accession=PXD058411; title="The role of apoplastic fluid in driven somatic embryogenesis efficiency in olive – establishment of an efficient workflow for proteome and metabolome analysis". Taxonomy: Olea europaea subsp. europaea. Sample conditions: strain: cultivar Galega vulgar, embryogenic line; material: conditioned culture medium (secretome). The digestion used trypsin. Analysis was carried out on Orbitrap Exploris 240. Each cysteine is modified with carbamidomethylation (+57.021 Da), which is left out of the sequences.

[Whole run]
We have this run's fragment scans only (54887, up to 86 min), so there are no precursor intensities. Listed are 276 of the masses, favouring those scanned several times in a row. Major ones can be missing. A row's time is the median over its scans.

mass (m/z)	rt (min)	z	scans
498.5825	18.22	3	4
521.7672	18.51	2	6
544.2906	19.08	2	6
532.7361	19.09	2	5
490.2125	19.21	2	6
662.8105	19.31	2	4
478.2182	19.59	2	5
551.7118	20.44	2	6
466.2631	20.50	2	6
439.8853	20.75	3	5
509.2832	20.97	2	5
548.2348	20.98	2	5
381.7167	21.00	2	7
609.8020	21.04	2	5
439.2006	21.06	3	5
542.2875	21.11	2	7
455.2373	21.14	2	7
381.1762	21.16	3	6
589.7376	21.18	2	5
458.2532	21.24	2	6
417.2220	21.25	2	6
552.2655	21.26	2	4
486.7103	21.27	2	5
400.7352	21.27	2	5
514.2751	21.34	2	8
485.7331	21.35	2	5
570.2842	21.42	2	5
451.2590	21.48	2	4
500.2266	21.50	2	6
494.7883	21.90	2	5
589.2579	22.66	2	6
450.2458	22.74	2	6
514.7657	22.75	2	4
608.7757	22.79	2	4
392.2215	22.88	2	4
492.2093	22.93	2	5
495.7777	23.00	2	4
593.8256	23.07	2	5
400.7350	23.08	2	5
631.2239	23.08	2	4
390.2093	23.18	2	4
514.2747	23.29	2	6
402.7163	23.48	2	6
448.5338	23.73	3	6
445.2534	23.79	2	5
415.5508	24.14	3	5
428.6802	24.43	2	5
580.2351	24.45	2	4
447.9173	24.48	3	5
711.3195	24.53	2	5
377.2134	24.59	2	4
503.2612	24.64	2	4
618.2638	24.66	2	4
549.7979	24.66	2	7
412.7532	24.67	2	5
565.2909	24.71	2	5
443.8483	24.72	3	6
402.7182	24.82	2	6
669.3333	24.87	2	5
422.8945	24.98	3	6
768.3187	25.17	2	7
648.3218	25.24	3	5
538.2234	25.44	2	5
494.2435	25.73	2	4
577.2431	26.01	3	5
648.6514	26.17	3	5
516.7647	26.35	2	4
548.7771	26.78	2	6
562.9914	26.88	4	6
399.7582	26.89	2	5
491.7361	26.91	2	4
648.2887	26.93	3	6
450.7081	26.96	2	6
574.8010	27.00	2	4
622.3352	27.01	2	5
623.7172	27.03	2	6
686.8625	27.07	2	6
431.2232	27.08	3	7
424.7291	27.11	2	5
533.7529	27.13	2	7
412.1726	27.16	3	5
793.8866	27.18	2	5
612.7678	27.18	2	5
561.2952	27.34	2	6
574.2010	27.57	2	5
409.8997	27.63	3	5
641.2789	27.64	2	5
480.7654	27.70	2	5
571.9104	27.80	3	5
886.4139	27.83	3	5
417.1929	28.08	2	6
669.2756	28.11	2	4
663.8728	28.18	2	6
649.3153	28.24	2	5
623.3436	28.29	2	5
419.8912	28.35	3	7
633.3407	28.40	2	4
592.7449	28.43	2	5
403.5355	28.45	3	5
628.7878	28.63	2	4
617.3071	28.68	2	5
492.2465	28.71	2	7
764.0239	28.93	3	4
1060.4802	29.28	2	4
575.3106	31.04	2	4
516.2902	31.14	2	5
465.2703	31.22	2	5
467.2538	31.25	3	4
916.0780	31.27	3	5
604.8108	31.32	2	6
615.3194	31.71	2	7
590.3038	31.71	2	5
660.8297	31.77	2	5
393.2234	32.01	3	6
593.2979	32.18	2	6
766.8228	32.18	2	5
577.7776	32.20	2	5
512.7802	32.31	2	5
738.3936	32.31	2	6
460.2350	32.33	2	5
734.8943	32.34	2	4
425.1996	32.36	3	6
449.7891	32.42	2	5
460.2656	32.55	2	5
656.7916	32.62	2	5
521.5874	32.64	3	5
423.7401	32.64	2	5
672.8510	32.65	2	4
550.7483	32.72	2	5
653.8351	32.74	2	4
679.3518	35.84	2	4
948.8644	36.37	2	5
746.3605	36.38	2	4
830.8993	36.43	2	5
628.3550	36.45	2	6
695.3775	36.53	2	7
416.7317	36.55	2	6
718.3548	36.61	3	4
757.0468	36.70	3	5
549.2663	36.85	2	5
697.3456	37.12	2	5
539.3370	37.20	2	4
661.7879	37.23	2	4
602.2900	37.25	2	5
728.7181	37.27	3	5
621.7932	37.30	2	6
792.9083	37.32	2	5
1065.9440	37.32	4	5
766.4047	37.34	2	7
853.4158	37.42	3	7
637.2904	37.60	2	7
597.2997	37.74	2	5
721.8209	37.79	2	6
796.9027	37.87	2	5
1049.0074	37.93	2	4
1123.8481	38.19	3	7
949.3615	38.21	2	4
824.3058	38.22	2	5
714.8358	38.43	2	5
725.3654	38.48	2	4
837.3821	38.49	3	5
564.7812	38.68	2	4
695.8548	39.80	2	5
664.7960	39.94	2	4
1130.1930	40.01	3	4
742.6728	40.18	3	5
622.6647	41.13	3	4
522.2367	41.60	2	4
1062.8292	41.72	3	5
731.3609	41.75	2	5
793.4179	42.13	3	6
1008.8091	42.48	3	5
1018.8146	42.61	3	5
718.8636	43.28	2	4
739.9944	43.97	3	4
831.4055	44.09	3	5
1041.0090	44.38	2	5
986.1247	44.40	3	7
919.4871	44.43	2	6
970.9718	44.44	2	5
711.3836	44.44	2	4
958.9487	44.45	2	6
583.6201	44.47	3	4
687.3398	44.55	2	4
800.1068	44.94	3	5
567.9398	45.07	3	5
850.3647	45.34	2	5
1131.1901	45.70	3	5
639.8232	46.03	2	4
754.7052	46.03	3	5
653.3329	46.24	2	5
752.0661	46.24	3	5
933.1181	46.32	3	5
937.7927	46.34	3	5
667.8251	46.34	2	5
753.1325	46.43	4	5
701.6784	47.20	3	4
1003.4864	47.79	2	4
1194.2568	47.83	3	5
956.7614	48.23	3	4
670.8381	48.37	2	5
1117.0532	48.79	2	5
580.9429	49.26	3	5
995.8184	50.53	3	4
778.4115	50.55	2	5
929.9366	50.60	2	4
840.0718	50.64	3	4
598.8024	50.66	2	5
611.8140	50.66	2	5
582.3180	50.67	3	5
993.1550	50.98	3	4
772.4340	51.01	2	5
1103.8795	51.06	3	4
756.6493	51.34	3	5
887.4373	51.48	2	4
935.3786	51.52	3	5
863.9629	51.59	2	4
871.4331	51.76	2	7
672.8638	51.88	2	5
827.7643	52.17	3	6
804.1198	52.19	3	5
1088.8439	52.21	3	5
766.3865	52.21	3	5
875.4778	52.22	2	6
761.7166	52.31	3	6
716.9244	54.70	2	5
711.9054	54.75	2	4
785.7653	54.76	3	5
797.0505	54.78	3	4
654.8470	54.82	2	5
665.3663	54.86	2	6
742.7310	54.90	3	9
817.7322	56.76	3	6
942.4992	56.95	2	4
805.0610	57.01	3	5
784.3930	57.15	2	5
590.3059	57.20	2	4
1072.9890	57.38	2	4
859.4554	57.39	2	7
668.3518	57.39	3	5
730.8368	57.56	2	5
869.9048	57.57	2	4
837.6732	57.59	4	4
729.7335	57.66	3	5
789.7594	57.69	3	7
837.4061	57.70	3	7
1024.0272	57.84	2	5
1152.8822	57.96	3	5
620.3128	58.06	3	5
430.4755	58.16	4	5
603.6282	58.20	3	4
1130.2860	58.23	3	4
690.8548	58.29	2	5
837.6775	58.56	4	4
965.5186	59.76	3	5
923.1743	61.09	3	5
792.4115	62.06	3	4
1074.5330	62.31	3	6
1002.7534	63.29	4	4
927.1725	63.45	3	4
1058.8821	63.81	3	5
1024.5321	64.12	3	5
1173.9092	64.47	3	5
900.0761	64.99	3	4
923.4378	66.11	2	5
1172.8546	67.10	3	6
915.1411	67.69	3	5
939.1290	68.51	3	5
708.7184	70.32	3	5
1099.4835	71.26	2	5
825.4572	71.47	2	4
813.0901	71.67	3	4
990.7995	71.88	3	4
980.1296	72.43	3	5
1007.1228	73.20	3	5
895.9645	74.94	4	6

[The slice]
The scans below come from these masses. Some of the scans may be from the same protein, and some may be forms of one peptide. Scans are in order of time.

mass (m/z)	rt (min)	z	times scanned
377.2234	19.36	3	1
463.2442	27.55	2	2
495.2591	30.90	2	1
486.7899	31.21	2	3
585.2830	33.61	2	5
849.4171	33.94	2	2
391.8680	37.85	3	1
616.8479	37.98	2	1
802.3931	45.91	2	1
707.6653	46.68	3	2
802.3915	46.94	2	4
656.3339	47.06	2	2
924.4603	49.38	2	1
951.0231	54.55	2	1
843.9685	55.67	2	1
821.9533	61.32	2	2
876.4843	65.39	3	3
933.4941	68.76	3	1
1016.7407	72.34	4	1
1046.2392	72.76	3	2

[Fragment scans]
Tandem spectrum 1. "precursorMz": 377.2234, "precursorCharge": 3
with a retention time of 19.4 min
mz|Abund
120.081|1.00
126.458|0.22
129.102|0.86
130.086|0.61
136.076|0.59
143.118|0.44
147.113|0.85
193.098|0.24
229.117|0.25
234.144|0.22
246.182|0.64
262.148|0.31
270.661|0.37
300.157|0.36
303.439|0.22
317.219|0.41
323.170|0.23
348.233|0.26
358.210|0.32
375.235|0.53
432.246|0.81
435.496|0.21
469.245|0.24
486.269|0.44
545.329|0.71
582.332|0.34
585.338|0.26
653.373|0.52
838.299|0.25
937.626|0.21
Peak assignments: {"129.102": "y1-H2O", "147.113": "y1", "432.246": "y4", "545.329": "y5", "246.182": "y2", "130.086": "y1-NH3", "486.269": "b4", "317.219": "y3", "300.157": "internal LDA", "358.210": "b3", "585.338": "b5", "229.117": "internal LD", "469.245": "b4-NH3"}
First choice: KTQQVLDAVK (0.99)
Source protein: Uncharacterized oxidoreductase At4g09670-like (OLEA9_A044003, A0A8S0U1P0)

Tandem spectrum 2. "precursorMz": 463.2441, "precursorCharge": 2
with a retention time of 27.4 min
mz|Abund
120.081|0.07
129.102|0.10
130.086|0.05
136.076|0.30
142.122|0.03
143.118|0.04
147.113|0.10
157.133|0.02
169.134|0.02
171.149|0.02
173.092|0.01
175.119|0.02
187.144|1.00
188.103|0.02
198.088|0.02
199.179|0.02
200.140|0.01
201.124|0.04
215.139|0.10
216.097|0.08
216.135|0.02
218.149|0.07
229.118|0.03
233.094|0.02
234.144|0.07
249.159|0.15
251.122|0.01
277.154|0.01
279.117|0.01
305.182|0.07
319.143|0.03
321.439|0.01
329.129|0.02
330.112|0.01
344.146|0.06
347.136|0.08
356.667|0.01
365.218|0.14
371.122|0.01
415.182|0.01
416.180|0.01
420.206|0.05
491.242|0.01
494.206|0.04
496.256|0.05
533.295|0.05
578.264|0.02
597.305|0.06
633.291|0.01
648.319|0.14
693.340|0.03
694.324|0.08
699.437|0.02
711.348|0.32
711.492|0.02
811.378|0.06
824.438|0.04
Peak assignments: {"187.144": "a2", "711.348": "y6", "365.218": "y3", "129.102": "y1-H2O", "147.113": "y1", "215.139": "b2", "216.097": "internal NT", "694.324": "y6-NH3", "347.136": "internal NTM", "218.149": "y2", "120.081": "immonium F", "597.305": "y5", "130.086": "y1-NH3", "496.256": "y4", "824.438": "y7", "494.206": "internal NTMF", "201.124": "y2-NH3", "693.340": "y6-H2O", "329.129": "internal NTM-H2O", "198.088": "internal NT-H2O", "188.103": "internal NT-CO", "233.094": "internal TM", "200.140": "y2-H2O", "251.122": "internal MF-CO", "279.117": "internal MF"}
First choice: TLNTMFAK (0.99)
Source protein: Peroxidase (OLEA9_A050416, A0A8S0SSW9)
Probably mixed in: LYDLDASK (2+, m/z 462.74): y2 234.144, b2 277.154, y3 305.182, y4 420.206, y5 533.295, y6 648.319, y7 811.378

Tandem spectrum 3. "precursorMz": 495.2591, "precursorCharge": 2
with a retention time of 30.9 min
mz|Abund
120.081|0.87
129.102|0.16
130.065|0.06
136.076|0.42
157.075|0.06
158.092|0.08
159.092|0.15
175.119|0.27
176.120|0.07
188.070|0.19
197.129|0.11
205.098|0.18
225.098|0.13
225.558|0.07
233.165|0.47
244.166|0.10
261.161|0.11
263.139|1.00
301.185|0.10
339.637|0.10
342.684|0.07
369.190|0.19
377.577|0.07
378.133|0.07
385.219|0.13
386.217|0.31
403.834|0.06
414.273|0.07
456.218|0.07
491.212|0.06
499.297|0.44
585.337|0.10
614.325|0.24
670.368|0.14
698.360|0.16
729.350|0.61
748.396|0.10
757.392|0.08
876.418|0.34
Peak assignments: {"120.081": "immonium F", "729.350": "y6", "233.165": "a2", "499.297": "y4", "876.418": "y7", "386.217": "y3", "175.119": "y1", "614.325": "y5", "369.190": "y3-NH3", "261.161": "b2", "158.092": "y1-NH3", "491.212": "b4"}
First choice: LFDDIPNR (0.99)
Source protein: Probable glucan 1,3-beta-glucosidase A (OLEA9_A051307, A0A8S0TCS7)

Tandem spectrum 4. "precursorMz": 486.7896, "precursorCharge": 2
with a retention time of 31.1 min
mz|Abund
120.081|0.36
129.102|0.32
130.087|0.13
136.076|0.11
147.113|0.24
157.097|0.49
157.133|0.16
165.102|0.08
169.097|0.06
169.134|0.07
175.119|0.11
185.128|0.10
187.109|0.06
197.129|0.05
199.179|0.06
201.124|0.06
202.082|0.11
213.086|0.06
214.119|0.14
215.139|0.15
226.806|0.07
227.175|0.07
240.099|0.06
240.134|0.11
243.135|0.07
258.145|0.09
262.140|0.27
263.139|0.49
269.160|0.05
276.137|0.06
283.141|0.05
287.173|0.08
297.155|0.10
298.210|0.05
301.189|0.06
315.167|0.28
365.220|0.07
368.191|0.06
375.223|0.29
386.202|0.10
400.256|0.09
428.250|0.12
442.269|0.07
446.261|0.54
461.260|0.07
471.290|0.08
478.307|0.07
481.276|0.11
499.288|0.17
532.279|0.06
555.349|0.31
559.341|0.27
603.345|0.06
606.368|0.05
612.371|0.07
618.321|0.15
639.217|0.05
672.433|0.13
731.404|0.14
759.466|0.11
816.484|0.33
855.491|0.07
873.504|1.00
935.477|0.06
Peak assignments: {"873.504": "y9", "446.261": "y4", "157.097": "b2", "816.484": "y8", "129.102": "a2", "375.223": "y3", "315.167": "internal GGSL", "559.341": "y5", "262.140": "y2", "147.113": "y1", "157.133": "internal IA-CO", "214.119": "b3", "130.087": "y1-NH3", "672.433": "y6", "428.250": "y4-H2O", "759.466": "y7", "240.134": "internal GSL-H2O", "202.082": "internal GGS", "185.128": "internal IA", "258.145": "internal GSL", "227.175": "internal LI", "855.491": "y9-H2O", "199.179": "internal LI-CO", "201.124": "internal SL", "283.141": "b4-H2O"}
First choice: VGGSLIALDK (0.99)
Source protein: a variant or close relative of Probable glucan 1,3-beta-glucosidase A (OLEA9_A051307, A0A8S0TCS7)

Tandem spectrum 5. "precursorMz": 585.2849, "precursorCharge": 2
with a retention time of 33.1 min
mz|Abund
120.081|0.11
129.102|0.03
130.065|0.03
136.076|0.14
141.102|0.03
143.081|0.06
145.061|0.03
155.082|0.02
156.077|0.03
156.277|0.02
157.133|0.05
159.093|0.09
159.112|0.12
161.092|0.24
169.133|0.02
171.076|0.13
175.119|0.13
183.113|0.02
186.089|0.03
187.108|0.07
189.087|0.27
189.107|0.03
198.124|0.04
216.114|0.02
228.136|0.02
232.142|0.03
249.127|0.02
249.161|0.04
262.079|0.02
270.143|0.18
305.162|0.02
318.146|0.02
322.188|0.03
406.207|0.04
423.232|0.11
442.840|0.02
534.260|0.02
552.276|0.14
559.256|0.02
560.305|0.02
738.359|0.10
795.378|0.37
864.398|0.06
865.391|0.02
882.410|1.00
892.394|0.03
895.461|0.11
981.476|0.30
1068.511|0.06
Peak assignments: {"882.410": "y7", "795.378": "y6", "981.476": "y8", "189.087": "b2", "161.092": "a2", "270.143": "b3-H2O", "552.276": "y4", "175.119": "y1", "171.076": "b2-H2O", "159.112": "internal SV-CO", "423.232": "y3", "120.081": "immonium F", "738.359": "y5", "159.093": "immonium W", "187.108": "internal SV", "864.398": "y7-H2O", "1068.511": "y9", "406.207": "y3-NH3", "322.188": "y2", "145.061": "internal SG", "305.162": "y2-NH3", "865.391": "y7-NH3"}
First choice: TSVSGWETFR (0.99)
Source protein: Probable glucan 1,3-beta-glucosidase A (OLEA9_A051307, A0A8S0TCS7)

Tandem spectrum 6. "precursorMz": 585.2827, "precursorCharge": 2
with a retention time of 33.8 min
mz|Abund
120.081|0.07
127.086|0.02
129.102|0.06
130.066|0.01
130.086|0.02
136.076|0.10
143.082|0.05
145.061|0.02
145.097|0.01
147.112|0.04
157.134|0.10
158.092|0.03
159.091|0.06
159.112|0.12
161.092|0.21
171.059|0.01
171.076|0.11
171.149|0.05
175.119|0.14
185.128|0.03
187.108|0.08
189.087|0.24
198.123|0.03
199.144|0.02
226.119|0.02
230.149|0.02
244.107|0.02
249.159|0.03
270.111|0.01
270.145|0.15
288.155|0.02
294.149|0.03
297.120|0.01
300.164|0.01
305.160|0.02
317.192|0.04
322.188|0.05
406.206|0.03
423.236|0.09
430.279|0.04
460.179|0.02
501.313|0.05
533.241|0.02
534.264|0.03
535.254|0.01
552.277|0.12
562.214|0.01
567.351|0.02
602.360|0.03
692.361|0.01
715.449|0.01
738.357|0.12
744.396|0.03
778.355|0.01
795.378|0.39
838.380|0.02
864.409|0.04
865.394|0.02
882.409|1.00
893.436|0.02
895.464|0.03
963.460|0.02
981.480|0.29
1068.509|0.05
Same precursor as scan 5. The peaks in common include that scan's y2, y3, y4, y5, y6, y7, y8 and y9.
Peak assignments: {"882.409": "y7", "795.378": "y6", "981.480": "y8", "189.087": "b2", "161.092": "a2", "270.145": "b3-H2O", "175.119": "y1", "552.277": "y4", "159.112": "internal SV-CO", "738.357": "y5", "171.076": "b2-H2O", "423.236": "y3", "187.108": "internal SV", "120.081": "immonium F", "159.091": "immonium W", "1068.509": "y9", "322.188": "y2", "158.092": "y1-NH3", "406.206": "y3-NH3", "534.264": "y4-H2O", "305.160": "y2-NH3", "288.155": "b3", "145.061": "internal SG", "963.460": "y8-H2O", "244.107": "internal GW", "460.179": "internal SGWE", "535.254": "y4-NH3", "778.355": "y6-NH3"}
First choice: TSVSGWETFR (0.99)
Source protein: Probable glucan 1,3-beta-glucosidase A (OLEA9_A051307, A0A8S0TCS7)

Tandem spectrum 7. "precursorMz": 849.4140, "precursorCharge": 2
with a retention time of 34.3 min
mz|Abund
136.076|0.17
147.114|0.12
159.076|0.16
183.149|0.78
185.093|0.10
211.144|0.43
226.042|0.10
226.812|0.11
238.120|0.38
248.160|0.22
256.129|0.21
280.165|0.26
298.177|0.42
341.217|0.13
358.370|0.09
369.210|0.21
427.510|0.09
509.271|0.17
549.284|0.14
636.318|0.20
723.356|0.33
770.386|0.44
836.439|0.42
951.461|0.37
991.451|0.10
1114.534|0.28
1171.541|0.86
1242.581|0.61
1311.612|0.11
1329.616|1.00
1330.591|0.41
Peak assignments: {"1329.616": "y13", "1171.541": "y11", "183.149": "internal PL-CO", "1242.581": "y12", "770.386": "y15^2", "211.144": "internal PL", "298.177": "internal SPL", "836.439": "y8", "238.120": "b3-H2O", "951.461": "y9", "723.356": "y7", "1114.534": "y10", "280.165": "internal SPL-H2O", "248.160": "y2", "256.129": "b3", "369.210": "b4", "636.318": "y6", "136.076": "immonium Y", "509.271": "b6-H2O", "159.076": "b2", "549.284": "y5", "341.217": "a4", "147.114": "y1", "1311.612": "y13-H2O", "185.093": "internal SP"}
First choice: ASPLSAGYDLSSATETK (0.99)
Source protein: Deoxyuridine 5'-triphosphate nucleotidohydrolase (OLEA9_A030193, A0A8S0V2Y0)

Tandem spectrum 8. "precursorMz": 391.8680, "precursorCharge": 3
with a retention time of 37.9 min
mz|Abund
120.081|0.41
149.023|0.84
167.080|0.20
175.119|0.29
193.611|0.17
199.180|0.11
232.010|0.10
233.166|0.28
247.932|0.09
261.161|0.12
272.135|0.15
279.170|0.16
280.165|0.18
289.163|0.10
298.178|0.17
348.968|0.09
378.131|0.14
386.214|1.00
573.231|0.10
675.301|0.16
Relative to scan 3, the neutral mass is about 184.08 Da heavier. Shared peaks include that scan's y1 and y3. Shifted by that mass: scan 3's b4 to 675.301 (b6 here).
Peak assignments: {"386.214": "y3", "120.081": "immonium F", "175.119": "y1", "233.166": "internal LF-CO", "167.080": "b2-H2O", "280.165": "b3-H2O", "193.611": "y3^2", "298.178": "b3", "675.301": "b6", "272.135": "y2-NH3", "378.131": "internal FDD", "261.161": "internal LF", "289.163": "y2"}
First choice: PSLFDDIPNR (0.99)
Source protein: Probable glucan 1,3-beta-glucosidase A (OLEA9_A051307, A0A8S0TCS7)

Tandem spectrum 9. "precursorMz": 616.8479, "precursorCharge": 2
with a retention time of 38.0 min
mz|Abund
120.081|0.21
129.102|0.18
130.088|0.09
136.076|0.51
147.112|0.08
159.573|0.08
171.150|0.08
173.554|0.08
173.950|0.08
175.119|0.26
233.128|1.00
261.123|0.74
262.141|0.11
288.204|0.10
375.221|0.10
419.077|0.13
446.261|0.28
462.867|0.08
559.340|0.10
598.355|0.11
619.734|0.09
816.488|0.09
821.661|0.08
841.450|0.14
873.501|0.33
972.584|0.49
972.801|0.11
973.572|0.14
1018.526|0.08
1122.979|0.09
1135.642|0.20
Compared with scan 4, this peptide measures about 260.12 Da heavier. The peaks in common include scan 4's y1, y2, y3, y4, y5, y8 and y9.
Peak assignments: {"233.128": "a2", "261.123": "b2", "136.076": "immonium Y", "972.584": "y10", "873.501": "y9", "446.261": "y4", "1135.642": "y11", "129.102": "y1-H2O", "262.141": "y2", "375.221": "y3", "559.340": "y5", "130.088": "y1-NH3", "816.488": "y8", "147.112": "y1"}
First choice: PYVGGSLIALDK (0.99)
Source protein: a variant or close relative of Probable glucan 1,3-beta-glucosidase A (OLEA9_A051307, A0A8S0TCS7)

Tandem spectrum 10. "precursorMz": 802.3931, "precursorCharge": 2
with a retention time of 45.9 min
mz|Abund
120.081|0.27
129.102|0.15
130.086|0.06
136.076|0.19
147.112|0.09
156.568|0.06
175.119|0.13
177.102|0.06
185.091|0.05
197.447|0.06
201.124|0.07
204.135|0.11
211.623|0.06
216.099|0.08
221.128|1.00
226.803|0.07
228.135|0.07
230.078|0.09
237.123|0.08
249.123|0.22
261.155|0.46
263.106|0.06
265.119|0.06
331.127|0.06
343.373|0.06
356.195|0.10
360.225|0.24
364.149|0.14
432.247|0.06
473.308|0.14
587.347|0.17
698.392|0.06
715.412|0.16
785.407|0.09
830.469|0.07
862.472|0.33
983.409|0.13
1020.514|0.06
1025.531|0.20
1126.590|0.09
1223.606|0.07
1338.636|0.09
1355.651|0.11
Peak assignments: {"221.128": "a2", "261.155": "y3", "862.472": "y8", "120.081": "immonium F", "360.225": "y4", "249.123": "b2", "1025.531": "y9", "136.076": "immonium Y", "587.347": "y6", "715.412": "y7", "129.102": "y1-H2O", "364.149": "b3", "473.308": "y5", "1355.651": "y12", "204.135": "y2", "1126.590": "y10", "147.112": "y1", "230.078": "internal DN", "1338.636": "y12-NH3", "237.123": "internal TY-CO", "216.099": "internal NT", "1223.606": "y11-NH3", "228.135": "internal NL", "331.127": "internal DNT", "698.392": "y7-NH3", "130.086": "y1-NH3", "265.119": "internal TY"}
First choice: TFDNTYFQNLVGGK (0.99)
Source protein: Peroxidase (OLEA9_A050416, A0A8S0SSW9)

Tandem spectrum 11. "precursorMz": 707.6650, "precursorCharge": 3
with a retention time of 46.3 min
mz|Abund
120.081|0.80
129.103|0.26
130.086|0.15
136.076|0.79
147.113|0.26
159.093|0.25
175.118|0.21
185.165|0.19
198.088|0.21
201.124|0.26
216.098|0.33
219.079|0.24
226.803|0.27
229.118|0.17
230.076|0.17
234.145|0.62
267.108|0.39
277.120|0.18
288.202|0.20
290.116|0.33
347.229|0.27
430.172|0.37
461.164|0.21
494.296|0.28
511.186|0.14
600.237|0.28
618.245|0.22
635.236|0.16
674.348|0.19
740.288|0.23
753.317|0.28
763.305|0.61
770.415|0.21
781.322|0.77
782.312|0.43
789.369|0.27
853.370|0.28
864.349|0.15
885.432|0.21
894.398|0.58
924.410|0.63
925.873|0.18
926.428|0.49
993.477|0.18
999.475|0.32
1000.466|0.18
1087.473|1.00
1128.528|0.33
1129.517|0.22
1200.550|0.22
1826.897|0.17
Peak assignments: {"120.081": "immonium F", "136.076": "immonium Y", "781.322": "b6", "234.145": "y2", "763.305": "b6-H2O", "894.398": "b7", "267.108": "b2", "430.172": "b3", "1128.528": "y9", "999.475": "y8", "600.237": "b5-H2O", "494.296": "y4", "753.317": "a6", "347.229": "y3", "129.103": "y1-H2O", "147.113": "y1", "201.124": "internal IS", "618.245": "b5", "770.415": "y6", "885.432": "y7", "277.120": "internal FE", "993.477": "b8", "230.076": "internal ND", "229.118": "internal VE", "130.086": "y1-NH3"}
First choice: EHYSTYIVENDFEFISK (0.99)
Source protein: a variant or close relative of Probable glucan 1,3-beta-glucosidase A (OLEA9_A051307, A0A8S0TCS7)

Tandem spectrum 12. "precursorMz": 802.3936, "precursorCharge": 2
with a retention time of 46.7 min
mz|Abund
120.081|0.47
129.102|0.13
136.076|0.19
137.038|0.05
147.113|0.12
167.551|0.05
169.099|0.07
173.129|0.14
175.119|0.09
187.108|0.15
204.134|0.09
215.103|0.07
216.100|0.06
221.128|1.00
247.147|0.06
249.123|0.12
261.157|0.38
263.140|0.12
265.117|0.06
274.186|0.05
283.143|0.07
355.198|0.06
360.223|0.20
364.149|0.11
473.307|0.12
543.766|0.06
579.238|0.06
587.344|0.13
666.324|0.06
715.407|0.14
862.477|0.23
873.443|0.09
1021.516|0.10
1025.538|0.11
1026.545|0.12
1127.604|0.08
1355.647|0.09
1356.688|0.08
The same precursor as scan 10. Shared peaks include that scan's y3, y4, y5, y6, y7, y8, y9 and y12.
Peak assignments: {"221.128": "a2", "120.081": "immonium F", "261.157": "y3", "862.477": "y8", "360.223": "y4", "136.076": "immonium Y", "187.108": "y2-NH3", "715.407": "y7", "587.344": "y6", "129.102": "y1-H2O", "249.123": "b2", "473.307": "y5", "1026.545": "y9 isotope", "147.113": "y1", "364.149": "b3", "1025.538": "y9", "1355.647": "y12", "204.134": "y2", "579.238": "b5", "265.117": "internal TY"}
First choice: TFDNTYFQNLVGGK (0.99)
Source protein: Peroxidase (OLEA9_A050416, A0A8S0SSW9)

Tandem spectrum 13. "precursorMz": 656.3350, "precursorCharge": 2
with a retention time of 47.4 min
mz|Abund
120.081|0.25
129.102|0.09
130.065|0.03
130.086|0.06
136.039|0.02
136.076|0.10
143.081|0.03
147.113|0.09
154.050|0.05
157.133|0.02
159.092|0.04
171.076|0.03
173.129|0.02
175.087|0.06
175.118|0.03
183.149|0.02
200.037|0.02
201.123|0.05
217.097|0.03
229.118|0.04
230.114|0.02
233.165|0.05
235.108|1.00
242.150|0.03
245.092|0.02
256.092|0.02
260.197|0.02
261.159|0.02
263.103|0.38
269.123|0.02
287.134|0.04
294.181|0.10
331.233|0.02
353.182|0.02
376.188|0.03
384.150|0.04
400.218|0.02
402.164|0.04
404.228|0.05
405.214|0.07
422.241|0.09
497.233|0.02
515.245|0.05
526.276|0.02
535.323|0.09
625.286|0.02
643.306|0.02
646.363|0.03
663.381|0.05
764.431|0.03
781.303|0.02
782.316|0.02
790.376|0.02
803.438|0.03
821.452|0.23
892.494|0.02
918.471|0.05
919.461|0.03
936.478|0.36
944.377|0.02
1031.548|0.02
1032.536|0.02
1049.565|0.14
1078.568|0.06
Peak assignments: {"235.108": "a2", "263.103": "b2", "936.478": "y8", "120.081": "immonium F", "821.452": "y7", "1049.565": "y9", "294.181": "y2", "535.323": "y4", "147.113": "y1", "422.241": "y3", "129.102": "y1-H2O", "405.214": "y3-NH3", "130.086": "y1-NH3", "404.228": "y3-H2O", "918.471": "y8-H2O", "201.123": "internal LD-CO", "233.165": "internal FL-CO", "663.381": "y5", "402.164": "internal DGTQ", "287.134": "internal GTQ", "229.118": "internal LD", "376.188": "b3", "764.431": "y6", "242.150": "internal QL", "803.438": "y7-H2O", "400.218": "internal GTQL", "269.123": "internal GTQ-H2O", "1032.536": "y9-NH3", "1031.548": "y9-H2O", "261.159": "internal FL", "245.092": "b2-H2O", "230.114": "internal TQ"}
First choice: DFLDGTQLQFK (0.99)
Source protein: Probable glucan 1,3-beta-glucosidase A (OLEA9_A051307, A0A8S0TCS7)

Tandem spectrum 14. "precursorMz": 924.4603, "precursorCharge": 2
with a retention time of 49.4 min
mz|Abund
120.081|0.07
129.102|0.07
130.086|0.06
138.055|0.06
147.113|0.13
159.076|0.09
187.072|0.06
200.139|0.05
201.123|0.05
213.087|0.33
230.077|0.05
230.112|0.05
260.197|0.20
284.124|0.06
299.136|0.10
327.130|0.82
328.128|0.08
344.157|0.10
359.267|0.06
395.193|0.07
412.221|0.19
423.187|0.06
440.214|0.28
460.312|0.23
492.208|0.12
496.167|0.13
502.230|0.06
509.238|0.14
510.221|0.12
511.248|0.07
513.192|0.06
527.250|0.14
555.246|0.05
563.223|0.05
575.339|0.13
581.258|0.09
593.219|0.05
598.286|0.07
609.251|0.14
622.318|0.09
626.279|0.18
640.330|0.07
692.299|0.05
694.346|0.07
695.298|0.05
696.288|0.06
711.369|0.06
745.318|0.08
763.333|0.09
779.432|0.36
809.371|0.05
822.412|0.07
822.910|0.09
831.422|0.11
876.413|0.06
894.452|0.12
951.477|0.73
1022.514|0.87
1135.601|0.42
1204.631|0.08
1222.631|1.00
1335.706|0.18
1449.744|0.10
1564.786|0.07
Peak assignments: {"1222.631": "y12", "1022.514": "y10", "327.130": "internal PDN", "951.477": "y9", "1135.601": "y11", "779.432": "y7", "213.087": "internal PD", "440.214": "internal PDNL", "460.312": "y4", "260.197": "y2", "1335.706": "y13", "626.279": "b6", "609.251": "b6-NH3", "147.113": "y1", "496.167": "b5-NH3", "575.339": "y5", "894.452": "y8", "831.422": "y16^2", "1449.744": "y14", "159.076": "a2", "822.910": "y16-NH3^2", "1204.631": "y12-H2O", "598.286": "a6", "640.330": "internal PDNLSL", "129.102": "y1-H2O", "1564.786": "y15", "120.081": "immonium F", "822.412": "y16-H2O^2", "130.086": "y1-NH3", "513.192": "b5", "696.288": "b7-NH3", "359.267": "y3", "284.124": "b3", "187.072": "b2", "695.298": "b7-H2O", "809.371": "b8-NH3", "201.123": "internal LS", "230.077": "internal DN"}
First choice: DAPDNLSLAGDGFDTVIK (0.99)
Source protein: Peroxidase (OLEA9_A050416, A0A8S0SSW9)

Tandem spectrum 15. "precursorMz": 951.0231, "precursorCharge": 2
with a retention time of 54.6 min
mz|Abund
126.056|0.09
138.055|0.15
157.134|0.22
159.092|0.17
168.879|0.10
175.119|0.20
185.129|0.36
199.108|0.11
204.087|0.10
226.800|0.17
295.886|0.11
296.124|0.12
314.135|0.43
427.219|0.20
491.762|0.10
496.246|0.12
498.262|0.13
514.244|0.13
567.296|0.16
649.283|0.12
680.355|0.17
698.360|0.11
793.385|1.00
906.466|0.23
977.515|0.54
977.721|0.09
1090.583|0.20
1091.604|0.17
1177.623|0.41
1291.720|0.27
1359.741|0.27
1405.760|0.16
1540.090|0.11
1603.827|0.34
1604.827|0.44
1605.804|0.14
Peak assignments: {"793.385": "y7", "977.515": "y9", "1604.827": "y15 isotope", "314.135": "internal PTD", "1177.623": "y11", "185.129": "b2", "1603.827": "y15", "906.466": "y8", "157.134": "a2", "175.119": "y1", "427.219": "internal IPTD", "1090.583": "y10", "1405.760": "y13", "567.296": "y5", "296.124": "internal PTD-H2O", "199.108": "internal PT"}
First choice: ALIPTDLSIAIPEGTYAR (0.99)
Source protein: Deoxyuridine 5'-triphosphate nucleotidohydrolase (OLEA9_A030193, A0A8S0V2Y0)

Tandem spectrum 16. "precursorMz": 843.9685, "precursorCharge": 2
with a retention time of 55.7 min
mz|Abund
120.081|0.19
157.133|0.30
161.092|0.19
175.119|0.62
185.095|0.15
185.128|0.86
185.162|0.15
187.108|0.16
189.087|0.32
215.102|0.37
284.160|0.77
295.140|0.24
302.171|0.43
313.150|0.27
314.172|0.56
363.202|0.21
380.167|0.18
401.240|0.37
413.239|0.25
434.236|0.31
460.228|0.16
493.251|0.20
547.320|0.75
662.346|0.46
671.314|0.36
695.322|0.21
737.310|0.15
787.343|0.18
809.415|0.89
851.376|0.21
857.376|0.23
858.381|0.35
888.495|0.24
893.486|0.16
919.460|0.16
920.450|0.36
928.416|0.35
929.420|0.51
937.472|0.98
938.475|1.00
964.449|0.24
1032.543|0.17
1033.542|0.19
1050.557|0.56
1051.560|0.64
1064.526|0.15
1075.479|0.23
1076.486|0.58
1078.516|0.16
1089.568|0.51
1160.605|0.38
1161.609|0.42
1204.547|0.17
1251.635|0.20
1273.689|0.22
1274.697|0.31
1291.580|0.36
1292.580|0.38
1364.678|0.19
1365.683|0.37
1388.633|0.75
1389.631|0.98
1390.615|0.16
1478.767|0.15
Peak assignments: {"175.119": "y1", "314.172": "b3", "1089.568": "y11", "1161.609": "y12 isotope", "1160.605": "y12", "215.102": "b2", "1274.697": "y13 isotope", "413.239": "b4", "888.495": "y8", "1273.689": "y13", "120.081": "immonium F", "1033.542": "y10 isotope", "1032.543": "y10", "187.108": "a2"}
First choice: DVVVLAGGSPFAVELGR via the M+1 peak (0.99)
Source protein: Peroxidase (OLEA9_A050416, A0A8S0SSW9)

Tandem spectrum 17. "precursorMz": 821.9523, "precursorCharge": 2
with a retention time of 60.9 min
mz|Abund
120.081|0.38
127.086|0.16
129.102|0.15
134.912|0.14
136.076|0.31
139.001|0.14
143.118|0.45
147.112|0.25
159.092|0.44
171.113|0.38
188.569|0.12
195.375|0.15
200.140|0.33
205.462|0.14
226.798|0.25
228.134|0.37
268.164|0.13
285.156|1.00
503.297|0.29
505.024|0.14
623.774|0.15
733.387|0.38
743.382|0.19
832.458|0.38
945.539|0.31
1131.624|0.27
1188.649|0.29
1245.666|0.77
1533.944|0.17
Peak assignments: {"285.156": "b3", "1245.666": "y11", "143.118": "a2", "159.092": "immonium W", "733.387": "y6", "171.113": "b2", "832.458": "y7", "228.134": "internal NL", "200.140": "internal NL-CO", "945.539": "y8", "1188.649": "y10", "503.297": "y4", "1131.624": "y9", "147.112": "y1", "129.102": "y1-H2O"}
First choice: AVNLGGWLVTEGWIK (0.99)
Source protein: Probable glucan 1,3-beta-glucosidase A (OLEA9_A051307, A0A8S0TCS7)

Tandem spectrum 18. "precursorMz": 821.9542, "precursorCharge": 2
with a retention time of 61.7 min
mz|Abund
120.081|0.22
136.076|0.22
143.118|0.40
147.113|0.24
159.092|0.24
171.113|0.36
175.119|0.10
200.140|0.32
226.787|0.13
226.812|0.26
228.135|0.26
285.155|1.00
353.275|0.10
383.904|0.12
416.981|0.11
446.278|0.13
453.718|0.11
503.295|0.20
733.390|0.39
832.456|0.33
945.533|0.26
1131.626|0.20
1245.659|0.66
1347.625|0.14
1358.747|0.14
The same precursor as scan 17. Shared peaks include that scan's b3, y1, y4, y6, y7, y8, y9 and y11.
Peak assignments: {"285.155": "b3", "1245.659": "y11", "143.118": "a2", "733.390": "y6", "171.113": "b2", "832.456": "y7", "200.140": "internal NL-CO", "945.533": "y8", "228.135": "internal NL", "159.092": "immonium W", "147.113": "y1", "503.295": "y4", "1131.626": "y9", "1358.747": "y12", "446.278": "y3"}
First choice: AVNLGGWLVTEGWIK (0.99)
Source protein: Probable glucan 1,3-beta-glucosidase A (OLEA9_A051307, A0A8S0TCS7)

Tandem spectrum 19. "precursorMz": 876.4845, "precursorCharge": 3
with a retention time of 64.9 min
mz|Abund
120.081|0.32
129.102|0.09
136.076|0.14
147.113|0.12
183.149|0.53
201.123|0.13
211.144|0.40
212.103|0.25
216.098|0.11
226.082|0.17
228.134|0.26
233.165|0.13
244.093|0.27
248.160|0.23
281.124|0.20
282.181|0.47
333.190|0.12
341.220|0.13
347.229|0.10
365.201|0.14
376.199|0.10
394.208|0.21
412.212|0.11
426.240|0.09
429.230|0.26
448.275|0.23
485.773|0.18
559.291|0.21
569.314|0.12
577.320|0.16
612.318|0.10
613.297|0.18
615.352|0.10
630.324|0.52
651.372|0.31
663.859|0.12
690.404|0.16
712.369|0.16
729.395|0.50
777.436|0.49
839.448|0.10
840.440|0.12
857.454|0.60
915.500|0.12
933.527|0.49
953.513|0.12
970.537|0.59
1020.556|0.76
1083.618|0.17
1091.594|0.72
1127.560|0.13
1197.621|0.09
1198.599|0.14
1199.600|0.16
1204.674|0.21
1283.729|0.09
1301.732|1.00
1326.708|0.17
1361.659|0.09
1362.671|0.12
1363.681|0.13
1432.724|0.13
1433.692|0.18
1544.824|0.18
Peak assignments: {"1301.732": "y13", "1020.556": "y10", "1091.594": "y11", "857.454": "b8", "970.537": "b9", "183.149": "internal PL-CO", "630.324": "b6", "729.395": "b7", "933.527": "y9", "777.436": "y7", "282.181": "internal PLA", "211.144": "internal PL", "120.081": "immonium F", "651.372": "y13^2", "244.093": "internal NE", "228.134": "internal VQ", "212.103": "b2", "448.275": "y4", "248.160": "y2", "394.208": "b4-H2O", "559.291": "b5", "1204.674": "y12", "281.124": "b3-H2O", "1544.824": "y15", "613.297": "b6-NH3", "1326.708": "b12", "226.082": "internal NE-H2O", "1083.618": "b10", "712.369": "b7-NH3", "577.320": "y5", "690.404": "y6", "341.220": "internal VQL", "201.123": "internal SL", "147.113": "y1", "953.513": "b9-NH3", "216.098": "internal ASG", "615.352": "internal PSLFAV", "839.448": "b8-H2O", "347.229": "y3", "612.318": "b6-H2O", "129.102": "y1-H2O", "1283.729": "y13-H2O"}
First choice: NPSLFAVQLINEPLASGVSLETVTK (0.98)
Source protein: a variant or close relative of Probable glucan 1,3-beta-glucosidase A (OLEA9_A051307, A0A8S0TCS7)

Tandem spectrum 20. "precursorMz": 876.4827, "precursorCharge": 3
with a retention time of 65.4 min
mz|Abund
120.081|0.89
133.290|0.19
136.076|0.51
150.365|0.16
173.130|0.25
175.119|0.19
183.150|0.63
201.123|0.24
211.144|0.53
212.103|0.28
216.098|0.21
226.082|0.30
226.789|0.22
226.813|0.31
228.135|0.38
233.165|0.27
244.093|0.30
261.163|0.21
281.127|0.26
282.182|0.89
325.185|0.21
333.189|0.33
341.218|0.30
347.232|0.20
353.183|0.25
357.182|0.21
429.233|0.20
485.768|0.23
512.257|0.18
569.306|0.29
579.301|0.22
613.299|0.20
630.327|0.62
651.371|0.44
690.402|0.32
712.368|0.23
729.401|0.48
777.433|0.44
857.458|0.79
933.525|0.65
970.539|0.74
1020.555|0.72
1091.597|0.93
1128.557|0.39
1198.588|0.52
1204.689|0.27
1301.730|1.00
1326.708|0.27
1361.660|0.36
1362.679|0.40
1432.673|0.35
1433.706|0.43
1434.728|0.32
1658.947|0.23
The same precursor as scan 19 and at about the same time. Shared peaks include that scan's y6, y7, y9, y10, y11, y12, y13 and y13^2.
Peak assignments: {"1301.730": "y13", "1091.597": "y11", "282.182": "internal PLA", "120.081": "immonium F", "857.458": "b8", "970.539": "b9", "1020.555": "y10", "933.525": "y9", "183.150": "internal PL-CO", "630.327": "b6", "211.144": "internal PL", "729.401": "b7", "651.371": "y13^2", "777.433": "y7", "228.135": "internal VQ", "690.402": "y6", "226.082": "internal NE-H2O", "244.093": "internal NE", "341.218": "internal VQL", "212.103": "b2", "1204.689": "y12", "1326.708": "b12", "233.165": "internal LF-CO", "281.127": "b3-H2O", "173.130": "internal SL-CO", "201.123": "internal SL", "712.368": "b7-NH3", "261.163": "internal LF", "216.098": "internal ASG", "613.299": "b6-NH3", "429.233": "internal VSLE", "347.232": "y3"}
First choice: NPSLFAVQLINEPLASGVSLETVTK (0.99)
Source protein: a variant or close relative of Probable glucan 1,3-beta-glucosidase A (OLEA9_A051307, A0A8S0TCS7)

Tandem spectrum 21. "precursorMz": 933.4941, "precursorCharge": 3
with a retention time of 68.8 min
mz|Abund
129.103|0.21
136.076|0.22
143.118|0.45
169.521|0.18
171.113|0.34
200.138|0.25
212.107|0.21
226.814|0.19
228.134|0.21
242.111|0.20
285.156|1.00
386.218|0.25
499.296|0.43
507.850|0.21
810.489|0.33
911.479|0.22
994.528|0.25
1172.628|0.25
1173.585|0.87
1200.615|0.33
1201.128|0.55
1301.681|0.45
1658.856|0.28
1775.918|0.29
Peak assignments: {"285.156": "b3", "1173.585": "y10", "143.118": "a2", "1301.681": "y11", "499.296": "y4", "171.113": "b2", "1200.615": "y21^2", "994.528": "b10-NH3", "386.218": "y3", "200.138": "internal NL-CO", "228.134": "internal NL"}
First choice: AVNLGGWLVTEGWIKPSLFDDIPNR via the M+1 peak (0.90)
Source protein: Probable glucan 1,3-beta-glucosidase A (OLEA9_A051307, A0A8S0TCS7)

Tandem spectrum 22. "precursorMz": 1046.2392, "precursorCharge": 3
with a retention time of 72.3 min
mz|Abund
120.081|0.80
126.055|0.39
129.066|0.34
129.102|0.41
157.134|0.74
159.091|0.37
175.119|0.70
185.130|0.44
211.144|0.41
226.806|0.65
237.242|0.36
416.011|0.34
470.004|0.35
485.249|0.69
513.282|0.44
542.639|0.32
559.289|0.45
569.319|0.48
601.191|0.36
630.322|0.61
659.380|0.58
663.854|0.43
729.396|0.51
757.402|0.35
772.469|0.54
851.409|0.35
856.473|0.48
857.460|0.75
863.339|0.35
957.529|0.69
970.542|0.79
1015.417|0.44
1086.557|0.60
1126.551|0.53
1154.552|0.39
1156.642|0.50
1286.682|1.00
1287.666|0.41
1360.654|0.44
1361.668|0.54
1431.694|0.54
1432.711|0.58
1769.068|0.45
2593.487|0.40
Peak assignments: {"1286.682": "y10", "120.081": "immonium F", "970.542": "b9", "857.460": "b8", "175.119": "y1", "957.529": "y7", "485.249": "y3", "630.322": "b6", "1086.557": "y8", "729.396": "b7", "856.473": "y6", "559.289": "b5", "757.402": "y5"}
First choice: NPSLFAVQLINEPLASGVSLETVTK(+43.01)FYR (0.40)
Source protein: a variant or close relative of Probable glucan 1,3-beta-glucosidase A (OLEA9_A051307, A0A8S0TCS7), if the peptide is right

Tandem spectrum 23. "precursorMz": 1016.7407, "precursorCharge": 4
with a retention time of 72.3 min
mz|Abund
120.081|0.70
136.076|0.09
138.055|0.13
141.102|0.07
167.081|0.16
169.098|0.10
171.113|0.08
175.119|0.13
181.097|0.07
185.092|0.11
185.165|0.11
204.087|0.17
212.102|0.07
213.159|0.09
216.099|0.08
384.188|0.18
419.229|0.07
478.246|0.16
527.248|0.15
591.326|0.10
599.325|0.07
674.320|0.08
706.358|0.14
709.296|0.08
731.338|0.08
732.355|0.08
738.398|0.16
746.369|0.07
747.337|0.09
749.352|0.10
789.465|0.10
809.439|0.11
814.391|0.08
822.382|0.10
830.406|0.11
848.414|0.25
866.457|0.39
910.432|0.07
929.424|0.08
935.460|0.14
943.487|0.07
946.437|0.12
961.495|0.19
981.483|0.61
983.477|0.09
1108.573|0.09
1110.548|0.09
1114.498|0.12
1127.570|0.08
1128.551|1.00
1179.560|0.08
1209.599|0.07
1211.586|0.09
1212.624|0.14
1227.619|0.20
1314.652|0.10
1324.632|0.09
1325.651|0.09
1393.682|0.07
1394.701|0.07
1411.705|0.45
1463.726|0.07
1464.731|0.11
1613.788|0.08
Peak assignments: {"1128.551": "y10", "120.081": "immonium F", "981.483": "y9", "1411.705": "y13", "866.457": "y8", "848.414": "b8", "1227.619": "y11", "961.495": "b9", "384.188": "internal PASQ", "167.081": "internal PS-H2O", "738.398": "y6", "478.246": "y4", "527.248": "internal PTVND", "706.358": "y13^2", "175.119": "y1", "185.165": "internal VL-CO", "809.439": "y7", "185.092": "internal PS", "830.406": "b8-H2O", "749.352": "b7", "169.098": "internal PA", "1314.652": "y12", "591.326": "y5", "213.159": "internal VL", "1110.548": "y10-H2O", "1324.632": "b12", "1108.573": "b10", "216.099": "internal SQ", "171.113": "b2", "731.338": "b7-H2O", "943.487": "b9-H2O", "141.102": "internal PA-CO", "212.102": "internal NP", "1393.682": "y13-H2O", "419.229": "b4"}
First choice: GLFTSDQVLFTDPASQPTVNDFASNPSVFN(+0.98)GAFITAMR (0.99)
Source protein: Peroxidase (OLEA9_A050416, A0A8S0SSW9)

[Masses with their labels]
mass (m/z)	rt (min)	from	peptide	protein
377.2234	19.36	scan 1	KTQQVLDAVK	Uncharacterized oxidoreductase At4g09670-like (A0A8S0U1P0)
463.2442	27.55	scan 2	TLNTMFAK	Peroxidase (A0A8S0SSW9)
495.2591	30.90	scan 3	LFDDIPNR	Probable glucan 1,3-beta-glucosidase A (A0A8S0TCS7)
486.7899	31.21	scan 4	VGGSLIALDK	a variant or close relative of Probable glucan 1,3-beta-glucosidase A (A0A8S0TCS7)
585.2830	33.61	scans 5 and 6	TSVSGWETFR	Probable glucan 1,3-beta-glucosidase A (A0A8S0TCS7)
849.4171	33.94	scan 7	ASPLSAGYDLSSATETK	Deoxyuridine 5'-triphosphate nucleotidohydrolase (A0A8S0V2Y0)
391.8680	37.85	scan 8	PSLFDDIPNR	Probable glucan 1,3-beta-glucosidase A (A0A8S0TCS7)
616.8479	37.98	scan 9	PYVGGSLIALDK	a variant or close relative of Probable glucan 1,3-beta-glucosidase A (A0A8S0TCS7)
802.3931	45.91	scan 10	TFDNTYFQNLVGGK	Peroxidase (A0A8S0SSW9)
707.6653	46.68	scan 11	EHYSTYIVENDFEFISK	a variant or close relative of Probable glucan 1,3-beta-glucosidase A (A0A8S0TCS7)
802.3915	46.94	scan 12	TFDNTYFQNLVGGK	Peroxidase (A0A8S0SSW9)
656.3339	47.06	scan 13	DFLDGTQLQFK	Probable glucan 1,3-beta-glucosidase A (A0A8S0TCS7)
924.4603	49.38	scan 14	DAPDNLSLAGDGFDTVIK	Peroxidase (A0A8S0SSW9)
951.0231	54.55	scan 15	ALIPTDLSIAIPEGTYAR	Deoxyuridine 5'-triphosphate nucleotidohydrolase (A0A8S0V2Y0)
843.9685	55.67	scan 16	DVVVLAGGSPFAVELGR via the M+1 peak	Peroxidase (A0A8S0SSW9)
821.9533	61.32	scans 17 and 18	AVNLGGWLVTEGWIK	Probable glucan 1,3-beta-glucosidase A (A0A8S0TCS7)
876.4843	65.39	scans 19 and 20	NPSLFAVQLINEPLASGVSLETVTK	a variant or close relative of Probable glucan 1,3-beta-glucosidase A (A0A8S0TCS7)
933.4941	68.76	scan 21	AVNLGGWLVTEGWIKPSLFDDIPNR via the M+1 peak	Probable glucan 1,3-beta-glucosidase A (A0A8S0TCS7)
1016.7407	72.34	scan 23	GLFTSDQVLFTDPASQPTVNDFASNPSVFN(+0.98)GAFITAMR	Peroxidase (A0A8S0SSW9)
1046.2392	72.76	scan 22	NPSLFAVQLINEPLASGVSLETVTK(+43.01)FYR (only a guess)	a variant or close relative of Probable glucan 1,3-beta-glucosidase A (A0A8S0TCS7), if the peptide is right

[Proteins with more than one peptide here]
- Scans 2, 10, 12, 14, 16 and 23: 5 peptides of Peroxidase (OLEA9_A050416, A0A8S0SSW9). These scans cover residues 86-103, 128-144, 168-175 and 248-299 of its 323 residues.
- Scans 3, 4, 5, 6, 8, 9, 11, 13, 17, 18, 19, 20 and 21: 10 peptides of Probable glucan 1,3-beta-glucosidase A (OLEA9_A051307, A0A8S0TCS7) or of its close relatives. Scan 22 may belong here too.
- Scans 7 and 15: 2 peptides of Deoxyuridine 5'-triphosphate nucleotidohydrolase (OLEA9_A030193, A0A8S0V2Y0). These scans cover residues 107-123 and 130-147 of its 229 residues.